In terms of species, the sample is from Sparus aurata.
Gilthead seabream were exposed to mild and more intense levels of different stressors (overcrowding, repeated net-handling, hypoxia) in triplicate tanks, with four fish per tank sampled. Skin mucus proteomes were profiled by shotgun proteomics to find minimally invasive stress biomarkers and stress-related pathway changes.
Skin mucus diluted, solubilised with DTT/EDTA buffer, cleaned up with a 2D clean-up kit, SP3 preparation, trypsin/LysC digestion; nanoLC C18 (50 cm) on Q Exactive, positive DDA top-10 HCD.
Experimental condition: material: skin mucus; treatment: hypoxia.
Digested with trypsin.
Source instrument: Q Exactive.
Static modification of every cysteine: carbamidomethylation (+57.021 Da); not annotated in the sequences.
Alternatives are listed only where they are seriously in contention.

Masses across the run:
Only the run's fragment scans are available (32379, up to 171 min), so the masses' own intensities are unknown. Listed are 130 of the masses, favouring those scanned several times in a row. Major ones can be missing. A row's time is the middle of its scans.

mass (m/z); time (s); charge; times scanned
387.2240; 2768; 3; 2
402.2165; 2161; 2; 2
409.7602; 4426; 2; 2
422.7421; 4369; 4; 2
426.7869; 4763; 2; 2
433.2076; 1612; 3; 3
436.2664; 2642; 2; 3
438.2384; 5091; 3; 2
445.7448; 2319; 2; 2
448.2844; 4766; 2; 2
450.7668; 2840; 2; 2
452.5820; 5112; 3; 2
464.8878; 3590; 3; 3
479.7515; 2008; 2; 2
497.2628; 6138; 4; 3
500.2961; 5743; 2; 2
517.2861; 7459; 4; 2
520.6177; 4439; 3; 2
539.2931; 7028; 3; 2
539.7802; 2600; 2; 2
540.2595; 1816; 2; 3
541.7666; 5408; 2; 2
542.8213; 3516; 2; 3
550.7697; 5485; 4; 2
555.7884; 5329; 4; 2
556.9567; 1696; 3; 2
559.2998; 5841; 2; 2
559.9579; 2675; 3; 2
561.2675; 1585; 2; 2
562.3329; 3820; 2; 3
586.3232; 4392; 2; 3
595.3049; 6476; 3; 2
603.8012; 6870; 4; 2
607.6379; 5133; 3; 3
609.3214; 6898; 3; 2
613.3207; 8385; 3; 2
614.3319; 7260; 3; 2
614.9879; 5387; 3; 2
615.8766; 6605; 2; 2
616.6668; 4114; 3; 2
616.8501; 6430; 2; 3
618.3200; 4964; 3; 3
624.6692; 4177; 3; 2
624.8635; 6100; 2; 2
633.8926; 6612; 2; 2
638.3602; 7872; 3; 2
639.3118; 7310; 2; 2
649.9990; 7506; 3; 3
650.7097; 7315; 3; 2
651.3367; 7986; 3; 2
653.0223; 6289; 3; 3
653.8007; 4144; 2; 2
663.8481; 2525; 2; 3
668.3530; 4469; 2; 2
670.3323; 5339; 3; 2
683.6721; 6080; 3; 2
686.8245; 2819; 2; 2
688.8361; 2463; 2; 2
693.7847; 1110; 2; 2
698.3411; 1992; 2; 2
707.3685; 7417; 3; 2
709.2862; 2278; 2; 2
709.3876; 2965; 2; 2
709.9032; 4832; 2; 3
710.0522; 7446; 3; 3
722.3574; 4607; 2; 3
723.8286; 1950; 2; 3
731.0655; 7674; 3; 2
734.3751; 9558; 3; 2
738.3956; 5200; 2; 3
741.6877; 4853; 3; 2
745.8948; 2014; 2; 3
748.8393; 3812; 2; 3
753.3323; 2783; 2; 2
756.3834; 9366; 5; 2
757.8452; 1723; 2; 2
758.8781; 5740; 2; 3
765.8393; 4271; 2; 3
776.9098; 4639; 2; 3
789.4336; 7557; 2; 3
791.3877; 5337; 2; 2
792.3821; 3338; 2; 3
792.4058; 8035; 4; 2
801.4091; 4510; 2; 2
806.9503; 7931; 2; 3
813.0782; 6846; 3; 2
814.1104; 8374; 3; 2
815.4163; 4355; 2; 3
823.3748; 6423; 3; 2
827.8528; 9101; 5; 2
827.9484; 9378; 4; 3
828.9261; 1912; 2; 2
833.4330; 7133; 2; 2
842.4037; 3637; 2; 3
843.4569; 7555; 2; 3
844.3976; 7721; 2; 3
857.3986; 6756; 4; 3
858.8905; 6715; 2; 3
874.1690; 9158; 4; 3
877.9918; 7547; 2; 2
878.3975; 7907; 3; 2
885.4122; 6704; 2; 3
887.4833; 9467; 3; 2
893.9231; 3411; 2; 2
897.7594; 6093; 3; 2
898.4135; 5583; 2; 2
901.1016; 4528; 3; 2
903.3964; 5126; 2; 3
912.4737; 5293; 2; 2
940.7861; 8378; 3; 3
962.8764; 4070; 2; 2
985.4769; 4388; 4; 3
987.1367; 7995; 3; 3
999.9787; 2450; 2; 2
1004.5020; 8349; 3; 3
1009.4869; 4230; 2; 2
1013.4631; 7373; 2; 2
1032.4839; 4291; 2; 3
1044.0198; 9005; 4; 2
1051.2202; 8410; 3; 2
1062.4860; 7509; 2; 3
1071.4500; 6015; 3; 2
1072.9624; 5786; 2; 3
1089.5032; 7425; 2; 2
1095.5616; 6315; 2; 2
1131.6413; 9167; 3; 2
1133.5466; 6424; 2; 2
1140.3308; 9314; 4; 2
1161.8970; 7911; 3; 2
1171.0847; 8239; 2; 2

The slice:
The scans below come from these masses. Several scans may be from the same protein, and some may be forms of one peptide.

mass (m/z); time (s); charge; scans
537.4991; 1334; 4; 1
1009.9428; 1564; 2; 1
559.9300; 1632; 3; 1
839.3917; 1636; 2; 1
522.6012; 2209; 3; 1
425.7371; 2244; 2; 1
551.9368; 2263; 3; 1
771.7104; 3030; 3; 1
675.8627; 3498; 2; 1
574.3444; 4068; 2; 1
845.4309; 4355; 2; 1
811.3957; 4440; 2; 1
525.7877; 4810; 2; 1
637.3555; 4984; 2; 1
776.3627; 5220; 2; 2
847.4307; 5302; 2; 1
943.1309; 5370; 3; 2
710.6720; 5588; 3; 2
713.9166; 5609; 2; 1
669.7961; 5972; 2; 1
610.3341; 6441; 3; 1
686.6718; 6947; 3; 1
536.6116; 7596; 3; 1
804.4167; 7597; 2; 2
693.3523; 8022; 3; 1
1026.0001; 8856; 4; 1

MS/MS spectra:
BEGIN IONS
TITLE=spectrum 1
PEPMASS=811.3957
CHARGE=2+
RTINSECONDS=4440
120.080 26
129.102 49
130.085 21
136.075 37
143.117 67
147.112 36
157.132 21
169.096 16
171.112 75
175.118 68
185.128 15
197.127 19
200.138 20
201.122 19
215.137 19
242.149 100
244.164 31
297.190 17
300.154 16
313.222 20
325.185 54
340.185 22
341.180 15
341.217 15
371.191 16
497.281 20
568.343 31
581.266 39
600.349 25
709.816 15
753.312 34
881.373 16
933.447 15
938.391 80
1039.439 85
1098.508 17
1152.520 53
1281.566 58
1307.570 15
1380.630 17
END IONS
Marked peaks:
m/z 175.118: y1 +R
m/z 581.266: y4 +QYD
m/z 753.312: y6 +GD
m/z 881.373: y7 +Q
m/z 938.391: y8 +G
m/z 1039.439: y9 +T
m/z 1152.520: y10 +L
m/z 1281.566: y11 +E
m/z 1380.630: y12 +V
m/z 171.112: b2 +GI
m/z 242.149: b3 +A
m/z 341.217: b4 +V
m/z 143.117: a2
m/z 313.222: a4
m/z 157.132: IA-28 internal
m/z 185.128: IA internal
m/z 197.127: LT-18 internal
m/z 215.137: LT internal
m/z 300.154: AVE internal
m/z 136.075: immonium Y
Shortlist:
  GIAVELTGQGDQYDR: 99%
Protein: Spastin (SPAST, A0A671U6J8)

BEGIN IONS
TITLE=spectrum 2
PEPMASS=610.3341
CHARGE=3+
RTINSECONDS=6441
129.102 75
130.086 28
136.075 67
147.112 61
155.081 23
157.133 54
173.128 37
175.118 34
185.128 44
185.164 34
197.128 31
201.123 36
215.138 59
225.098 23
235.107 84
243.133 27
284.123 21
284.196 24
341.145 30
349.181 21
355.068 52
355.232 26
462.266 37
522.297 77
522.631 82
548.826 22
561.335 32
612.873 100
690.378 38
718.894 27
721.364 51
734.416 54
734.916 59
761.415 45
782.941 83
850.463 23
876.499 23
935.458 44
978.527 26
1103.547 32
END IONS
Marked peaks:
m/z 147.112: y1 +K
m/z 690.378: y6
m/z 761.415: y7 +A
m/z 129.102: y1-18
m/z 130.086: y1-17
Shortlist:
  QIQTLEIELASQQSLK: 60%
Protein: Keratin 18b (LOC115584132, A0A671XAV3) (or a close relative), if the peptide is right

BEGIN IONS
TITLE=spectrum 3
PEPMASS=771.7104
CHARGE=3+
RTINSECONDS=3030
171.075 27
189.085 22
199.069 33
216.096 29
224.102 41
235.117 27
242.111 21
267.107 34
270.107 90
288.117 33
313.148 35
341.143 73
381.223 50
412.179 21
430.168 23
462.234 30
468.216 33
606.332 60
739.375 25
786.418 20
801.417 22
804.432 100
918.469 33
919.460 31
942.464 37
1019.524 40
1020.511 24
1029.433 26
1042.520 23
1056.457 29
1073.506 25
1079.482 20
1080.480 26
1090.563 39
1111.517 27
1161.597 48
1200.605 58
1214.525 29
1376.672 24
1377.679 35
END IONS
Marked peaks:
m/z 381.223: y3 +PHK
m/z 606.332: y5 +PQ
m/z 804.432: y7 +PT
m/z 918.469: y8 +N
m/z 1019.524: y9 +T
m/z 1090.563: y10 +A
m/z 1161.597: y11 +A
m/z 1376.672: y13 +SQ
m/z 942.464: y18^2
m/z 288.117: b3 +ESA
m/z 786.418: y7-18
m/z 199.069: b2-18
m/z 270.107: b3-18
m/z 341.143: b4-18
m/z 412.179: b5-18
m/z 189.085: a2
m/z 216.096: SQ internal
m/z 235.117: PH internal
m/z 313.148: TNP internal
m/z 1377.679: y13 13C
Shortlist:
  ESAAAGSSYLSQAATNPTPQPHK: 90%
Protein: Zinc finger protein 687a (ZNF687, A0A671X2G0)

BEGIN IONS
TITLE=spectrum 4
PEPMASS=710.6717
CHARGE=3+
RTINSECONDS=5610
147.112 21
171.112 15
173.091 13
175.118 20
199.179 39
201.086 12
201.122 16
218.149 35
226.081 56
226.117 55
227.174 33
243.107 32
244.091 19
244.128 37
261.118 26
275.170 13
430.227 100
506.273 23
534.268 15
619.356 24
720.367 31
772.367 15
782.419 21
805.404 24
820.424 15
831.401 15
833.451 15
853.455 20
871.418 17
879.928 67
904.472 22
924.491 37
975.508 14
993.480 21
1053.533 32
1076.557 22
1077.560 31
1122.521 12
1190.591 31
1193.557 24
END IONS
Marked peaks:
m/z 175.118: y1 +R
m/z 506.273: y4 +SLM
m/z 619.356: y5 +L
m/z 782.419: y6 +Y
m/z 853.455: y7 +A
m/z 924.491: y8 +A
m/z 1053.533: y9 +E
m/z 1190.591: y10 +H
m/z 831.401: y14^2
m/z 879.928: y15^2 +P
m/z 244.091: b2 +(ac)-SN
m/z 772.367: y13-17^2
m/z 871.418: y15-17^2
m/z 226.081: b2-18
Shortlist:
  (ac)-SNQPTQNQHEAAYLSLMR: 99%
Protein: Si:ch211-210b2.2 (LOC115569421, A0A671TIB5)

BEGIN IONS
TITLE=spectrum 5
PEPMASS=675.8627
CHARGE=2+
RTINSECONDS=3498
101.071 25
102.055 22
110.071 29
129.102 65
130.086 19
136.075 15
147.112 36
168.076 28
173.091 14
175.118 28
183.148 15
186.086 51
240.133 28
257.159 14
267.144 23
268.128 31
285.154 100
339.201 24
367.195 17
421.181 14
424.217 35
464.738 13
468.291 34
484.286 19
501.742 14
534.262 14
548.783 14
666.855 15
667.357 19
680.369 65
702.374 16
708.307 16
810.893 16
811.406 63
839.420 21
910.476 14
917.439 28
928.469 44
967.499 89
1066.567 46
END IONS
Marked peaks:
m/z 147.112: y1 +K
m/z 468.291: y4 +HAL
m/z 680.369: y6 +PD
m/z 811.406: y7 +M
m/z 910.476: y8 +V
m/z 967.499: y9 +G
m/z 1066.567: y10 +V
m/z 186.086: b2 +QG
m/z 285.154: b3 +V
m/z 129.102: y1-18
m/z 130.086: y1-17
m/z 168.076: b2-18
m/z 267.144: b3-18
m/z 268.128: b3-17
m/z 367.195: b4-17
m/z 424.217: b5-17
m/z 501.742: b10-18^2
m/z 101.071: a1
m/z 257.159: a3
m/z 666.855: prec-18^2
m/z 421.181: PDHA internal
m/z 534.262: PDHAL internal
m/z 110.071: immonium H
m/z 667.357: prec-18^2 13C
Shortlist:
  QGVVGVMPDHALK: 99%
Protein: Si:ch211-210b2.2 (LOC115569421, A0A671TIB5)

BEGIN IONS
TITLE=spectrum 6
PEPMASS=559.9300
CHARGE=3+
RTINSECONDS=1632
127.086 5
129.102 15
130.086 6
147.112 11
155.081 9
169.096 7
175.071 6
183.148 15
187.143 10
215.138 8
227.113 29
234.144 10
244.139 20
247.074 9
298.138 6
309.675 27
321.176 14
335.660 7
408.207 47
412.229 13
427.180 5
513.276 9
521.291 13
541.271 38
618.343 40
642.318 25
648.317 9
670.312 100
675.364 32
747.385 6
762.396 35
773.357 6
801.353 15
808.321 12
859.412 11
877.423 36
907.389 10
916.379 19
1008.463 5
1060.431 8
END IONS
Marked peaks:
m/z 147.112: y1 +K
m/z 234.144: y2 +S
m/z 321.176: y3 +S
m/z 408.207: y4 +S
m/z 521.291: y5 +I
m/z 618.343: y6 +P
m/z 309.675: y6^2
m/z 675.364: y7 +G
m/z 762.396: y8 +S
m/z 877.423: y9 +D
m/z 1008.463: y10 +M
m/z 244.139: b2 +SR
m/z 412.229: b4 +PA
m/z 541.271: b5 +E
m/z 670.312: b6 +E
m/z 335.660: b6^2
m/z 801.353: b7 +M
m/z 916.379: b8 +D
m/z 1060.431: b10 +SG
m/z 129.102: y1-18
m/z 130.086: y1-17
m/z 859.412: y9-18
m/z 227.113: b2-17
m/z 513.276: a5
m/z 642.318: a6
m/z 773.357: a7
m/z 127.086: GP-28 internal
m/z 155.081: GP internal
m/z 169.096: PA internal
m/z 175.071: SS internal
m/z 247.074: MD internal
m/z 298.138: PAE internal
m/z 427.180: PAEE internal
Shortlist:
  SRPAEEMDSGPISSSK: 99%
Protein: Caspase-3 (CASP3, A0A671VEE6)

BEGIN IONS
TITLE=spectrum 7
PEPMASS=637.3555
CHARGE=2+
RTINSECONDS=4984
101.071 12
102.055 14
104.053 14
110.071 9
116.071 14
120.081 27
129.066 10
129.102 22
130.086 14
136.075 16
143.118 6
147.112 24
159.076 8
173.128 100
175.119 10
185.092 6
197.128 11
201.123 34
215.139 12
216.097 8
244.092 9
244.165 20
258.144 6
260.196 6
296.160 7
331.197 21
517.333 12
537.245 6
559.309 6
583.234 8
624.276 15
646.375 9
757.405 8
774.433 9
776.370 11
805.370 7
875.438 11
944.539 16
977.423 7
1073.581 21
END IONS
Marked peaks:
m/z 147.112: y1 +K
m/z 260.196: y2 +L
m/z 517.333: y5 +GSL
m/z 646.375: y6 +E
m/z 774.433: y7 +Q
m/z 944.539: y9 +GL
m/z 1073.581: y10 +E
m/z 201.123: b2 +SI
m/z 129.102: y1-18
m/z 130.086: y1-17
m/z 757.405: y7-17
m/z 173.128: a2
m/z 258.144: GSL internal
m/z 101.071: immonium Q
m/z 102.055: immonium E
Shortlist:
  SIEGLQEGSLLK: 99%
Protein: Clustered mitochondria protein homolog (CLUH, A0A671XM97)

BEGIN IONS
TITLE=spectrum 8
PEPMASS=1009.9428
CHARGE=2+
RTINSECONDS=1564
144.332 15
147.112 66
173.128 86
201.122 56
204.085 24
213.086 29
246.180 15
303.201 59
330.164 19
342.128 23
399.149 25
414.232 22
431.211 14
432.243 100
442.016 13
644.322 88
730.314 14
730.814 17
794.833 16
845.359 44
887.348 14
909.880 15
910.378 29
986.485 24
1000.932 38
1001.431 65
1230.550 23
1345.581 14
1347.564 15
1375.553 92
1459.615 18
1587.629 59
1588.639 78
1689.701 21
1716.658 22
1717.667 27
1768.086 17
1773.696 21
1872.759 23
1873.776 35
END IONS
Marked peaks:
m/z 147.112: y1 +K
m/z 246.180: y2 +V
m/z 303.201: y3 +G
m/z 432.243: y4 +E
m/z 644.322: y6 +PD
m/z 986.485: y9 +RGE
m/z 1230.550: y11 +ED
m/z 1345.581: y12 +D
m/z 1459.615: y13 +N
m/z 730.314: y13^2
m/z 794.833: y14^2 +E
m/z 1689.701: y15 +T
m/z 845.359: y15^2
m/z 909.880: y16^2 +E
m/z 201.122: b2 +SL
m/z 330.164: b3 +E
m/z 431.211: b4 +T
m/z 1375.553: b12
m/z 1587.629: b14 +PD
m/z 1716.658: b15 +E
m/z 1773.696: b16 +G
m/z 887.348: b16^2
m/z 1872.759: b17 +V
m/z 414.232: y4-18
m/z 173.128: a2
m/z 1347.564: a12
m/z 1000.932: prec-18^2
m/z 1001.431: prec-17^2
m/z 213.086: PD internal
m/z 342.128: EPD internal
m/z 399.149: GEPD internal
m/z 730.814: y13^2 13C
m/z 910.378: y16^2 13C
m/z 1588.639: b14 13C
m/z 1717.667: b15 13C
m/z 1873.776: b17 13C
Shortlist:
  SLETENDEDRGEPDEGVK: 99%
Protein: von Willebrand factor A domain-containing protein 5A-like (LOC115566878, A0A671W736)

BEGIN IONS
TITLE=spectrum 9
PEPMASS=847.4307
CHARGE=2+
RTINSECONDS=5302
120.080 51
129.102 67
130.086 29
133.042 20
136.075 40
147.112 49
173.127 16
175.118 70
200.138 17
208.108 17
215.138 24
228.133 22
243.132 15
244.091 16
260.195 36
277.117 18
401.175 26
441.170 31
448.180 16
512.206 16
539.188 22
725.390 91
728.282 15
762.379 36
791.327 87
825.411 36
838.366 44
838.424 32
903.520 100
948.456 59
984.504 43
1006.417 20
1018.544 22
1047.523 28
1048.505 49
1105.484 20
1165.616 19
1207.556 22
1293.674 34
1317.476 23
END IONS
Marked peaks:
m/z 175.118: y1 +R
m/z 903.520: y8
m/z 1018.544: y9 +D
m/z 1165.616: y10 +F
m/z 1293.674: y12 +GA
m/z 725.390: y13^2 +R
m/z 401.175: b3 +(ac)-SDR
m/z 791.327: b7
m/z 1006.417: b9 +TN
m/z 1105.484: b10 +V
m/z 441.170: b4-17
m/z 512.206: b5-17
m/z 838.424: prec-18^2
m/z 215.138: TL internal
m/z 120.080: immonium F
Shortlist:
  (ac)-SDRGAFDTNVVTLTR: 99%
Protein: Fructose-1,6-bisphosphatase 1 (fbp1b, A0A671VE97)
Further peaks fit a co-eluting peptide: QPTCCVWCQDVLK (2+, m/z 847.38): y1 147.112, y2 260.195, y6 762.379, y7 948.456, y8 1047.523, y9 1207.556

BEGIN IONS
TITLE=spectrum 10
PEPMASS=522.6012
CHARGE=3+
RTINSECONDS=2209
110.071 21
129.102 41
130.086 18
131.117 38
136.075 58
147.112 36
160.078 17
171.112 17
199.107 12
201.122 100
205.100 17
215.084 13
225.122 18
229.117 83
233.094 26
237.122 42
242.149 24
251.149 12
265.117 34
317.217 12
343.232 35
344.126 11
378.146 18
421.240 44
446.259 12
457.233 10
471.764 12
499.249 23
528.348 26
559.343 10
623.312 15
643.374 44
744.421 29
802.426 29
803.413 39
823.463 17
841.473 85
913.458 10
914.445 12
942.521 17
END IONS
Marked peaks:
m/z 147.112: y1 +K
m/z 343.232: y3 +PV
m/z 528.348: y5 +GK
m/z 643.374: y6 +N(deam)
m/z 744.421: y7 +T
m/z 841.473: y8 +P
m/z 421.240: y8^2
m/z 942.521: y9 +T
m/z 471.764: y9^2
m/z 229.117: b2 +VE
m/z 129.102: y1-18
m/z 130.086: y1-17
m/z 823.463: y8-18
m/z 201.122: a2
m/z 171.112: TP-28 internal
m/z 199.107: TP internal
m/z 205.100: MT-28 internal
m/z 215.084: MT-18 internal
m/z 233.094: MT internal
m/z 237.122: TY-28 internal
m/z 265.117: TY internal
m/z 499.249: PTN(deam)GK internal
m/z 136.075: immonium Y
Shortlist:
  VEMTYTPTN(deam)GKPVK: 99%
Protein: Isocitrate dehydrogenase [NADP] (IDH1, A0A671YFF8)

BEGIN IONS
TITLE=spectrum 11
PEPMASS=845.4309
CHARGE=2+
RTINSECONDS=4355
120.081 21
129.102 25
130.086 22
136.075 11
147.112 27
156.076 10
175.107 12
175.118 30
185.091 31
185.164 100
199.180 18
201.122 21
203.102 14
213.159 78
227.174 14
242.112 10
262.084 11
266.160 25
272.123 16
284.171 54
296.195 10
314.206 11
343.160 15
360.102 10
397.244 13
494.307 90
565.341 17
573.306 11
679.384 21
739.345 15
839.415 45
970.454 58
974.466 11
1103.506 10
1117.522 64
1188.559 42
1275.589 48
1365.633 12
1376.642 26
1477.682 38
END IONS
Marked peaks:
m/z 147.112: y1 +K
m/z 284.171: y2 +H
m/z 494.307: y4 +PI
m/z 565.341: y5 +A
m/z 679.384: y6 +N
m/z 839.415: y7 +C
m/z 970.454: y8 +M
m/z 1117.522: y9 +F
m/z 1188.559: y10 +A
m/z 1275.589: y11 +S
m/z 1376.642: y12 +T
m/z 1477.682: y13 +T
m/z 739.345: y13^2
m/z 213.159: b2 +LV
m/z 314.206: b3 +T
m/z 129.102: y1-18
m/z 130.086: y1-17
m/z 266.160: y2-18
m/z 296.195: b3-18
m/z 397.244: b4-18
m/z 185.164: a2
m/z 175.107: TT-28 internal
m/z 185.091: TT-18 internal
m/z 201.122: VT internal
m/z 203.102: TT internal
m/z 120.081: immonium F
Shortlist:
  LVTTSAFMCNAPIHK: 90%
Protein: Si:ch211-153b23.5 (si:ch211-153b23.5, A0A671W9C1)

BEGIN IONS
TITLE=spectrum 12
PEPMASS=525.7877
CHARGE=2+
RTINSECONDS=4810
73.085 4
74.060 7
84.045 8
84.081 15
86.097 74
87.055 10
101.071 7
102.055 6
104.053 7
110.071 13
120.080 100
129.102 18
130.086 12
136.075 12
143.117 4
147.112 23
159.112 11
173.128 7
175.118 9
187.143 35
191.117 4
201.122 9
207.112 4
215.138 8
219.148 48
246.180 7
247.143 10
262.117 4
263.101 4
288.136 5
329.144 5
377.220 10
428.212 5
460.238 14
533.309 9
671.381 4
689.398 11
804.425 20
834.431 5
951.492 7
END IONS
Marked peaks:
m/z 147.112: y1 +K
m/z 246.180: y2 +V
m/z 377.220: y3 +M
m/z 533.309: y5 +GV
m/z 689.398: y7 +GV
m/z 804.425: y8 +D
m/z 951.492: y9 +F
m/z 247.143: b2 +VF
m/z 129.102: y1-18
m/z 130.086: y1-17
m/z 219.148: a2
m/z 263.101: FD internal
m/z 288.136: GVM internal
m/z 329.144: DGVG internal
m/z 84.081: immonium K-17
m/z 104.053: immonium M
m/z 120.080: immonium F
Shortlist:
  VFDGVGVMVK: 99%
Protein: Si:ch211-153b23.5 (si:ch211-153b23.5, A0A671W9C1)

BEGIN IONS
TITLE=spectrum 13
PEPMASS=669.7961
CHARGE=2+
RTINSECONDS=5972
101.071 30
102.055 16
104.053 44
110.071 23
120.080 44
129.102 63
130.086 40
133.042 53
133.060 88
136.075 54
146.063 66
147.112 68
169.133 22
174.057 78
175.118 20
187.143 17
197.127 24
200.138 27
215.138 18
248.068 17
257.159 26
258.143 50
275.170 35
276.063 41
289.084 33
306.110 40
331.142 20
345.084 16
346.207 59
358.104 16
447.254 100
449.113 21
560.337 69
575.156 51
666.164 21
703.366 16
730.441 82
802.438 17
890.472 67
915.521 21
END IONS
Marked peaks:
m/z 147.112: y1 +K
m/z 275.170: y2 +Q
m/z 346.207: y3 +A
m/z 447.254: y4 +T
m/z 560.337: y5 +L
m/z 730.441: y7 +GL
m/z 890.472: y8 +C
m/z 174.057: b1 +(ac)-M
m/z 289.084: b2 +D
m/z 449.113: b3 +C
m/z 666.164: b5 +CG
m/z 129.102: y1-18
m/z 130.086: y1-17
m/z 257.159: y2-18
m/z 258.143: y2-17
m/z 146.063: a1
m/z 187.143: LT-28 internal
m/z 197.127: LT-18 internal
m/z 215.138: LT internal
m/z 248.068: DC-28 internal
m/z 276.063: DC internal
m/z 331.142: CGL internal
m/z 101.071: immonium Q
m/z 104.053: immonium M
m/z 133.042: immonium C(cam)
Shortlist:
  (ac)-MDCCGLLTAQK: 99%
Protein: von Willebrand factor A domain-containing protein 5A-like (LOC115566878, A0A671W736)

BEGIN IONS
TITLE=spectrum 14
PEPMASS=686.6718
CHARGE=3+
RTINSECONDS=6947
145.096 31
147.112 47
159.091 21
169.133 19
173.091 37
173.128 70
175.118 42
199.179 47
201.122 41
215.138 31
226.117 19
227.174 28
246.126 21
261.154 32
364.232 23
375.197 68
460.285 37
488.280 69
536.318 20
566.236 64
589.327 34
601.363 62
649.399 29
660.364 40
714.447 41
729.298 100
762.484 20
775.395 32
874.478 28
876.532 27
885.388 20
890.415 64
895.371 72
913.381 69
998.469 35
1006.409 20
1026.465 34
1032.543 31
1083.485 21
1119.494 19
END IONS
Marked peaks:
m/z 147.112: y1 +K
m/z 261.154: y2 +N
m/z 375.197: y3 +N
m/z 488.280: y4 +I
m/z 601.363: y5 +I
m/z 714.447: y6 +L
m/z 874.478: y7 +C
m/z 1032.543: y9 +GT
m/z 566.236: b4
m/z 729.298: b5 +Y
m/z 913.381: b7 +PS
m/z 1026.465: b8 +L
m/z 1083.485: b9 +G
m/z 895.371: b7-18
m/z 885.388: a7
m/z 998.469: a8
m/z 173.128: SL-28 internal
m/z 199.179: LI-28 internal
m/z 201.122: SL internal
m/z 227.174: LI internal
Shortlist:
  YRMDYPSLGTCLIINNK: 90%
Protein: Caspase-3 (CASP3, A0A671VEE6)

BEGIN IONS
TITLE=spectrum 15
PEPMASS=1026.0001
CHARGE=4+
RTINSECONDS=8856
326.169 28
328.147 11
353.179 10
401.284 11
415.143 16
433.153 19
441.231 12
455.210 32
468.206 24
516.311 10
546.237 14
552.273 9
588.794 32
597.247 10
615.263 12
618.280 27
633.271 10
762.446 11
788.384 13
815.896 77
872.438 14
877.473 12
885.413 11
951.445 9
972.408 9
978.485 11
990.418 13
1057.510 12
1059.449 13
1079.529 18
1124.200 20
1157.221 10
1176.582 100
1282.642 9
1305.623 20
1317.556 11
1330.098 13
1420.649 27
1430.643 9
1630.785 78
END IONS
Marked peaks:
m/z 552.273: y5
m/z 978.485: y9
m/z 1330.098: y24^2
m/z 1057.510: b20^2
m/z 353.179: b3-18
m/z 468.206: b4-18
Shortlist:
  EIQDFVAEGGGLLIGGHAWYWAQTHSGQNPLTDFSGNK: 60%
Protein: Si:ch211-210b2.2 (LOC115569421, A0A671TIB5), if the peptide is right

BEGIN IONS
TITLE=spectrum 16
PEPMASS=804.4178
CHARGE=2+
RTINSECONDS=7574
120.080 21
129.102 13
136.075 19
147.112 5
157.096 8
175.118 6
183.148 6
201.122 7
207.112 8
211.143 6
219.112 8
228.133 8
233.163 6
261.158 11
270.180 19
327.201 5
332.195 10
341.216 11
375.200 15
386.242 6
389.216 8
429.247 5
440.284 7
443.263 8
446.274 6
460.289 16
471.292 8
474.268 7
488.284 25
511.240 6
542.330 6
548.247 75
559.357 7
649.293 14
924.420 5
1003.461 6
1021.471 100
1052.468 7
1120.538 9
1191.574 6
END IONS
Marked peaks:
m/z 147.112: y1 +K
m/z 548.247: y5
m/z 649.293: y6 +T
m/z 924.420: y9 +GAF
m/z 1021.471: y10 +P
m/z 511.240: y10^2
m/z 1120.538: y11 +V
m/z 1191.574: y12 +A
m/z 157.096: b2 +GV
m/z 270.180: b3 +L
m/z 488.284: b5 +FA
m/z 1003.461: y10-18
m/z 129.102: a2
m/z 460.289: a5
m/z 219.112: FA internal
m/z 233.163: LF-28 internal
m/z 261.158: LF internal
m/z 332.195: LFA internal
m/z 120.080: immonium F
Shortlist:
  GVLFAVPGAFTPGCSK: 99%
Protein: Peroxiredoxin-5 (PRDX5, G0T336)

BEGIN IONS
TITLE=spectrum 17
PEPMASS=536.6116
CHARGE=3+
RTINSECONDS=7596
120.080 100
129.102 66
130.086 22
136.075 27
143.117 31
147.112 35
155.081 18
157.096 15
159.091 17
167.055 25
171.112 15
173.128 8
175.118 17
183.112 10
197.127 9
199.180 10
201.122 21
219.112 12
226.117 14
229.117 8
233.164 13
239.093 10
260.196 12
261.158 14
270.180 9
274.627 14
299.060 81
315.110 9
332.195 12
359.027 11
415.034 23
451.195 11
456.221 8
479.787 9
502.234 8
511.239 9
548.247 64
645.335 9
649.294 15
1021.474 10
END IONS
Same neutral mass as scan 16, in a different charge state and at about the same time. The peaks in common include scan 16's b2, b3, y1, y5, y6, y10 and y10^2.
Marked peaks:
m/z 147.112: y1 +K
m/z 451.195: y4 +GCS
m/z 548.247: y5 +P
m/z 274.627: y5^2
m/z 649.294: y6 +T
m/z 1021.474: y10
m/z 511.239: y10^2
m/z 157.096: b2 +GV
m/z 270.180: b3 +L
m/z 130.086: y1-17
m/z 502.234: y10-18^2
m/z 129.102: a2
m/z 143.117: AV-28 internal
m/z 155.081: PG internal
m/z 171.112: AV internal
m/z 197.127: VP internal
m/z 219.112: FA internal
m/z 226.117: PGA internal
m/z 233.164: LF-28 internal
m/z 261.158: LF internal
m/z 315.110: PGC internal
m/z 332.195: LFA internal
m/z 120.080: immonium F
Shortlist:
  GVLFAVPGAFTPGCSK: 90%
Protein: Peroxiredoxin-5 (PRDX5, G0T336)

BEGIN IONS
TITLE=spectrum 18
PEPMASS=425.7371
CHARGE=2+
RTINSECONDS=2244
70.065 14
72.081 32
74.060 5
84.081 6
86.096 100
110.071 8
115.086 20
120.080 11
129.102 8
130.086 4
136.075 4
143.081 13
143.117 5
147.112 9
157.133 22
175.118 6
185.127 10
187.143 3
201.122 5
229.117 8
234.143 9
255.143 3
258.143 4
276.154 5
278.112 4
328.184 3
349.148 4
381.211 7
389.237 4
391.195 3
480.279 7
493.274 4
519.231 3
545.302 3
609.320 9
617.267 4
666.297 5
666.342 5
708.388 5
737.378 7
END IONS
Marked peaks:
m/z 147.112: y1 +K
m/z 234.143: y2 +S
m/z 381.211: y3 +F
m/z 480.279: y4 +V
m/z 609.320: y5 +E
m/z 708.388: y6 +V
m/z 143.081: b2 +AA
m/z 129.102: y1-18
m/z 130.086: y1-17
m/z 115.086: a2
m/z 328.184: VEV internal
m/z 72.081: immonium V
m/z 84.081: immonium K-17
m/z 120.080: immonium F
Shortlist:
  AAVEVFSK: 99%
Protein: Caspase-3 (CASP3, A0A671VEE6)

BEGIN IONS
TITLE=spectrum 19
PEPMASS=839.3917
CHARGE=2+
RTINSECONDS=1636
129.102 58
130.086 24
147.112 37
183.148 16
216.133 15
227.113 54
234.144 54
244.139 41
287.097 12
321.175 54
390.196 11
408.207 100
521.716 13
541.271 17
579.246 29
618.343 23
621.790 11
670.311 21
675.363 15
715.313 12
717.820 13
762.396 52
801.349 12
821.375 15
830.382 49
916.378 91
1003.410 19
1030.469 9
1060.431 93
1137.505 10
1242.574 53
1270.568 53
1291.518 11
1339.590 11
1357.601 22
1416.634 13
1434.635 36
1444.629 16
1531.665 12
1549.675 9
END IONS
Same neutral mass as scan 6, in a different charge state and at about the same time. Recurring here: that scan's b10, y1, y2, y3, y4, y6, y7 and y8.
Marked peaks:
m/z 147.112: y1 +K
m/z 234.144: y2 +S
m/z 321.175: y3 +S
m/z 408.207: y4 +S
m/z 618.343: y6 +PI
m/z 675.363: y7 +G
m/z 762.396: y8 +S
m/z 1137.505: y11 +EMD
m/z 1434.635: y14 +PAE
m/z 717.820: y14^2
m/z 244.139: b2 +SR
m/z 541.271: b5 +PAE
m/z 670.311: b6 +E
m/z 801.349: b7 +M
m/z 916.378: b8 +D
m/z 1003.410: b9 +S
m/z 1060.431: b10 +G
m/z 579.246: b11^2 +P
m/z 1270.568: b12 +I
m/z 1357.601: b13 +S
m/z 1444.629: b14 +S
m/z 1531.665: b15 +S
m/z 129.102: y1-18
m/z 130.086: y1-17
m/z 216.133: y2-18
m/z 390.196: y4-18
m/z 1416.634: y14-18
m/z 227.113: b2-17
m/z 521.716: b10-18^2
m/z 1339.590: b13-18
m/z 1242.574: a12
m/z 830.382: prec-18^2
Shortlist:
  SRPAEEMDSGPISSSK: 99%
Protein: Caspase-3 (CASP3, A0A671VEE6)

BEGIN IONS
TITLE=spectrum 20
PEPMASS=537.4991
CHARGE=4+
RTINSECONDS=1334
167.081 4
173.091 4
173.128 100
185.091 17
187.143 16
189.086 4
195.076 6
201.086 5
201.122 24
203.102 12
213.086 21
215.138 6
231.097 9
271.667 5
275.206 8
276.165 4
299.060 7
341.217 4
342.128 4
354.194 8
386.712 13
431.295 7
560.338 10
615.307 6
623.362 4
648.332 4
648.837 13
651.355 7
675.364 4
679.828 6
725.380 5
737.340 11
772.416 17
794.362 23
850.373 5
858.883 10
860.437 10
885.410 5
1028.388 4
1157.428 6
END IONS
Compared with scan 8, the neutral mass is about 128.10 Da heavier. Recurring here: scan 8's b2. Moved by the same mass, divided by the ion's charge: scan 8's y1 to 275.206 (y2 here), y3 to 431.295 (y4 here), y4 to 560.338 (y5 here), y6 to 772.416 (y7 here), y13^2 to 794.362 (y14^2 here).
Marked peaks:
m/z 275.206: y2 +KK
m/z 431.295: y4 +GV
m/z 560.338: y5 +E
m/z 675.364: y6 +D
m/z 772.416: y7 +P
m/z 386.712: y7^2
m/z 615.307: y11^2
m/z 679.828: y12^2 +E
m/z 737.340: y13^2 +D
m/z 794.362: y14^2 +N
m/z 858.883: y15^2 +E
m/z 201.122: b2 +SL
m/z 271.667: y5-18^2
m/z 850.373: y15-17^2
m/z 173.128: a2
m/z 185.091: PD-28 internal
m/z 203.102: ET-28 internal
m/z 213.086: PD internal
m/z 231.097: ET internal
m/z 342.128: EPD internal
Shortlist:
  SLETENDEDRGEPDEGVKK: 99%
Protein: von Willebrand factor A domain-containing protein 5A-like (LOC115566878, A0A671W736)

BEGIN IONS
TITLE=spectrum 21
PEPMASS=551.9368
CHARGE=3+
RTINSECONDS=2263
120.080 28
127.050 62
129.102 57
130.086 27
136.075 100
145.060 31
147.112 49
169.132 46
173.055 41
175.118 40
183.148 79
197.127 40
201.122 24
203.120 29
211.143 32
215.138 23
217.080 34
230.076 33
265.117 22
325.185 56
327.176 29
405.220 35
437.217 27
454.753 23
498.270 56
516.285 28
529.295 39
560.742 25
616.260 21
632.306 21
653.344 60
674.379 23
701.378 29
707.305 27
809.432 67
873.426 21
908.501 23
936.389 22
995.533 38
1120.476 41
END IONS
Marked peaks:
m/z 175.118: y1 +R
m/z 516.285: y4 +NNI
m/z 653.344: y5 +H
m/z 327.176: y5^2
m/z 809.432: y7 +GV
m/z 405.220: y7^2
m/z 908.501: y8 +V
m/z 454.753: y8^2
m/z 995.533: y9 +S
m/z 498.270: y9^2
m/z 173.055: b2 +GD
m/z 230.076: b3 +G
m/z 145.060: a2
Shortlist:
  GDGSDNLSVGVHNNIR: 99%
Protein: Si:ch211-210b2.2 (LOC115569421, A0A671TIB5)

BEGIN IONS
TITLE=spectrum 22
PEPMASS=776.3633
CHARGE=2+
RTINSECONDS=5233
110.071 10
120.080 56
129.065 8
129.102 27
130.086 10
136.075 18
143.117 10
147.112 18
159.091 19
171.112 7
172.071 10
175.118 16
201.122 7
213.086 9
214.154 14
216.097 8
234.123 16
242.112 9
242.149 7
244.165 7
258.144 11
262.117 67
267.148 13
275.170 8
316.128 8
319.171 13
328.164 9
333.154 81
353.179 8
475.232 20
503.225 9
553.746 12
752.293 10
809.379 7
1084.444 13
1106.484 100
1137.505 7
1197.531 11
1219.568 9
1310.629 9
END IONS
Marked peaks:
m/z 175.118: y1 +R
m/z 319.171: y3 +SG
m/z 752.293: y7
m/z 1106.484: y11
m/z 553.746: y11^2
m/z 1219.568: y12 +L
m/z 262.117: b2 +NF
m/z 333.154: b3 +A
m/z 316.128: b3-17
m/z 234.123: a2
m/z 143.117: GI-28 internal
m/z 171.112: GI internal
m/z 201.122: IS internal
m/z 242.112: PSG internal
m/z 258.144: SGI internal
m/z 120.080: immonium F
Shortlist:
  NFALPSGISACDSGR: 90%
Protein: Vacuolar protein sorting-associated protein 11 homolog (VPS11, A0A671UDU0)

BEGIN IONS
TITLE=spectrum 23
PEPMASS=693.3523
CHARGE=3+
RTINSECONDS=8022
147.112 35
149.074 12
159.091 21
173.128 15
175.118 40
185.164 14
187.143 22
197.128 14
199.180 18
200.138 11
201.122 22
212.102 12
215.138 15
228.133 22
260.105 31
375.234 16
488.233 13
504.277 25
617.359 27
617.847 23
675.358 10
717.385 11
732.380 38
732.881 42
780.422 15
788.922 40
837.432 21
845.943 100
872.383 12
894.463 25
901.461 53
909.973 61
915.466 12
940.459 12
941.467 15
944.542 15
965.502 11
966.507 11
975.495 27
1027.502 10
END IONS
Marked peaks:
m/z 175.118: y1 +R
m/z 375.234: y3 +TV
m/z 504.277: y4 +E
m/z 617.359: y5 +L
m/z 780.422: y6 +Y
m/z 894.463: y7 +N
m/z 965.502: y8 +A
m/z 617.847: y10^2 +RL
m/z 675.358: y11^2 +D
m/z 732.380: y12^2 +N
m/z 788.922: y13^2 +L
m/z 845.943: y14^2 +N
m/z 909.973: y15^2 +Q
m/z 975.495: y16^2 +M
m/z 260.105: b3 +GAM
m/z 837.432: y14-17^2
m/z 901.461: y15-17^2
m/z 173.128: TV-28 internal
m/z 200.138: NL-28 internal
m/z 201.122: TV internal
m/z 228.133: NL internal
m/z 732.881: y12^2 13C
m/z 966.507: y8 13C
Shortlist:
  GAMQNLNDRLANYLETVR: 99%
Protein: Keratin 18b (LOC115584132, A0A671XAV3) (or a close relative)

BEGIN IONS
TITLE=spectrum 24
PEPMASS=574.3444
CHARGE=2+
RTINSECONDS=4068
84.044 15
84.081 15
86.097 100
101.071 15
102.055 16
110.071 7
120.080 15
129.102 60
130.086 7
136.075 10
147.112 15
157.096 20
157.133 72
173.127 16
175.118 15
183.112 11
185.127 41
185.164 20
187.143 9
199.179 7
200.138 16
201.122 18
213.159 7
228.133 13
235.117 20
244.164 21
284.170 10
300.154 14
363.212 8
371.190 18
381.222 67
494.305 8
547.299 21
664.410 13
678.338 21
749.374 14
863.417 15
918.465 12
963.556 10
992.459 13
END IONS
Marked peaks:
m/z 147.112: y1 +K
m/z 284.170: y2 +H
m/z 381.222: y3 +P
m/z 494.305: y4 +I
m/z 664.410: y6 +AV
m/z 963.556: y9 +ADL
m/z 185.127: b2 +AI
m/z 371.190: b4 +AD
m/z 129.102: y1-18
m/z 130.086: y1-17
m/z 363.212: y3-18
m/z 157.133: a2
m/z 185.164: VI-28 internal
m/z 213.159: VI internal
m/z 235.117: PH internal
m/z 300.154: IAD internal
m/z 84.081: immonium K-17
m/z 86.097: immonium L/I
m/z 110.071: immonium H
Shortlist:
  AIADLAVIPHK: 99%
Protein: Si:ch211-210b2.2 (LOC115569421, A0A671TIB5)
Further peaks fit a co-eluting peptide: GVENAMCVLR (2+, m/z 574.78): b2 157.096, y1 175.118, y4 547.299, y5 678.338, y6 749.374, y7 863.417, y8 992.459

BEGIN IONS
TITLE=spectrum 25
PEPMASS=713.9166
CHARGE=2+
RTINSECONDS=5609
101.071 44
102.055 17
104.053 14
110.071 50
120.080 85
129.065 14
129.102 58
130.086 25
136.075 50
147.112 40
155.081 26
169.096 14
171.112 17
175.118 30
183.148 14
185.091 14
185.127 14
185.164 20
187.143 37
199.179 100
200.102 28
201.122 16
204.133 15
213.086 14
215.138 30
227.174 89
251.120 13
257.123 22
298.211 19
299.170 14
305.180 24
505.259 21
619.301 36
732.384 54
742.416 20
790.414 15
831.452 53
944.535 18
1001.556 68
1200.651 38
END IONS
Marked peaks:
m/z 147.112: y1 +K
m/z 204.133: y2 +G
m/z 305.180: y3 +T
m/z 505.259: y5 +AE
m/z 619.301: y6 +N
m/z 732.384: y7 +L
m/z 831.452: y8 +V
m/z 944.535: y9 +L
m/z 1001.556: y10 +G
m/z 1200.651: y12 +AQ
m/z 227.174: b2 +LL
m/z 298.211: b3 +A
m/z 129.102: y1-18
m/z 130.086: y1-17
m/z 199.179: a2
m/z 171.112: GL internal
m/z 185.127: LA internal
m/z 200.102: AQ internal
m/z 257.123: AQG internal
m/z 299.170: QGL internal
m/z 101.071: immonium Q
m/z 102.055: immonium E
Shortlist:
  LLAQGLVLNAETGK: 99%
Protein: Protein arginine N-methyltransferase 3 (PRMT3, A0A671VKP7)

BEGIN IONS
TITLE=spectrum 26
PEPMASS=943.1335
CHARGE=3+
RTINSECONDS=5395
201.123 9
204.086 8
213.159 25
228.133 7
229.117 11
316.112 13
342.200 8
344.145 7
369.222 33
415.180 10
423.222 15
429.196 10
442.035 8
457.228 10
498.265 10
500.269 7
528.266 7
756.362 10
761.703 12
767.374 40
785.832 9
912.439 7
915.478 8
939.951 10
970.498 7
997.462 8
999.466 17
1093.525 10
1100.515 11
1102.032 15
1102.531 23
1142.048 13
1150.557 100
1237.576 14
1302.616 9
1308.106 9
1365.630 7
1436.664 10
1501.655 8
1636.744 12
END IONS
Marked peaks:
m/z 369.222: y3 +PPR
m/z 498.265: y4 +E
m/z 912.439: y8
m/z 999.466: y9 +S
m/z 1100.515: y10 +T
m/z 1237.576: y11 +H
m/z 1365.630: y12 +Q
m/z 1436.664: y13 +A
m/z 1636.744: y15 +AE
m/z 1102.032: y20^2
m/z 1150.557: y21^2 +P
m/z 1308.106: y24^2 +EDA
m/z 213.159: b2 +IV
m/z 342.200: b3 +E
m/z 457.228: b4 +D
m/z 528.266: b5 +A
m/z 1093.525: y20-17^2
m/z 1142.048: y21-17^2
m/z 500.269: a5
m/z 201.123: VE-28 internal
m/z 229.117: VE internal
m/z 316.112: EDA internal
m/z 344.145: VED internal
m/z 415.180: VEDA internal
m/z 423.222: PPID internal
m/z 1102.531: y20^2 13C
Shortlist:
  IVEDAPPIDLQAEAQHTSGEVEEPPR: 99%
Protein: DNA-directed RNA polymerase subunit beta (POLR2B, A0A671TX94)

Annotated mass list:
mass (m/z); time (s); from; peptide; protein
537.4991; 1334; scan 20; SLETENDEDRGEPDEGVKK; von Willebrand factor A domain-containing protein 5A-like (A0A671W736)
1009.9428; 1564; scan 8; SLETENDEDRGEPDEGVK; von Willebrand factor A domain-containing protein 5A-like (A0A671W736)
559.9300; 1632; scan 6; SRPAEEMDSGPISSSK; CASP3
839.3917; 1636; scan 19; SRPAEEMDSGPISSSK; CASP3
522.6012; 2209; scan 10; VEMTYTPTN(deam)GKPVK; IDH1
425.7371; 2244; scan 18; AAVEVFSK; CASP3
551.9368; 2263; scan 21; GDGSDNLSVGVHNNIR; Si:ch211-210b2.2 (A0A671TIB5)
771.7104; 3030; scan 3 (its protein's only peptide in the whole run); ESAAAGSSYLSQAATNPTPQPHK; ZNF687 (rests on one peptide)
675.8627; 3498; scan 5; QGVVGVMPDHALK; Si:ch211-210b2.2 (A0A671TIB5)
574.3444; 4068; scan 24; AIADLAVIPHK; Si:ch211-210b2.2 (A0A671TIB5)
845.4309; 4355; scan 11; LVTTSAFMCNAPIHK; si:ch211-153b23.5
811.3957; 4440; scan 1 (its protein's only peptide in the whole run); GIAVELTGQGDQYDR; SPAST (rests on one peptide)
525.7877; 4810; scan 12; VFDGVGVMVK; si:ch211-153b23.5
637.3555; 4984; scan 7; SIEGLQEGSLLK; CLUH
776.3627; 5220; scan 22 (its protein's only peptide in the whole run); NFALPSGISACDSGR; VPS11 (rests on one peptide)
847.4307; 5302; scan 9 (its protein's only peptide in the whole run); (ac)-SDRGAFDTNVVTLTR; fbp1b (rests on one peptide)
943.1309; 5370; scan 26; IVEDAPPIDLQAEAQHTSGEVEEPPR; POLR2B
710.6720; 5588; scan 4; (ac)-SNQPTQNQHEAAYLSLMR; Si:ch211-210b2.2 (A0A671TIB5)
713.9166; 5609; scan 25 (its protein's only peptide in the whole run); LLAQGLVLNAETGK; PRMT3 (rests on one peptide)
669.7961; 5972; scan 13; (ac)-MDCCGLLTAQK; von Willebrand factor A domain-containing protein 5A-like (A0A671W736)
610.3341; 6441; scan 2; QIQTLEIELASQQSLK (uncertain); Keratin 18b (A0A671XAV3) (or a close relative), if the peptide is right
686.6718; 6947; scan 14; YRMDYPSLGTCLIINNK; CASP3
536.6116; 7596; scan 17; GVLFAVPGAFTPGCSK; PRDX5
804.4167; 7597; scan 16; GVLFAVPGAFTPGCSK; PRDX5
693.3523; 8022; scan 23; GAMQNLNDRLANYLETVR; Keratin 18b (A0A671XAV3) (or a close relative)
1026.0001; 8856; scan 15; EIQDFVAEGGGLLIGGHAWYWAQTHSGQNPLTDFSGNK (uncertain); Si:ch211-210b2.2 (A0A671TIB5), if the peptide is right

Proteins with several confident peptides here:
- Scans 4, 5, 21 and 24: 4 peptides of Si:ch211-210b2.2 (LOC115569421, A0A671TIB5). These scans cover residues 2-19, 90-105, 306-318 and 700-710 of its 918 residues. Scan 15 may belong here too.
- Scans 6, 14, 18 and 19: 3 peptides of Caspase-3 (CASP3, A0A671VEE6). These scans cover residues 28-43, 52-68 and 88-95 of its 290 residues.
- Scans 8, 13 and 20: 3 peptides of von Willebrand factor A domain-containing protein 5A-like (LOC115566878, A0A671W736). These scans cover residues 1-11 and 548-566 of its 758 residues.
- Scans 11 and 12: 2 peptides of Si:ch211-153b23.5 (si:ch211-153b23.5, A0A671W9C1). These scans cover residues 194-218 of its 224 residues.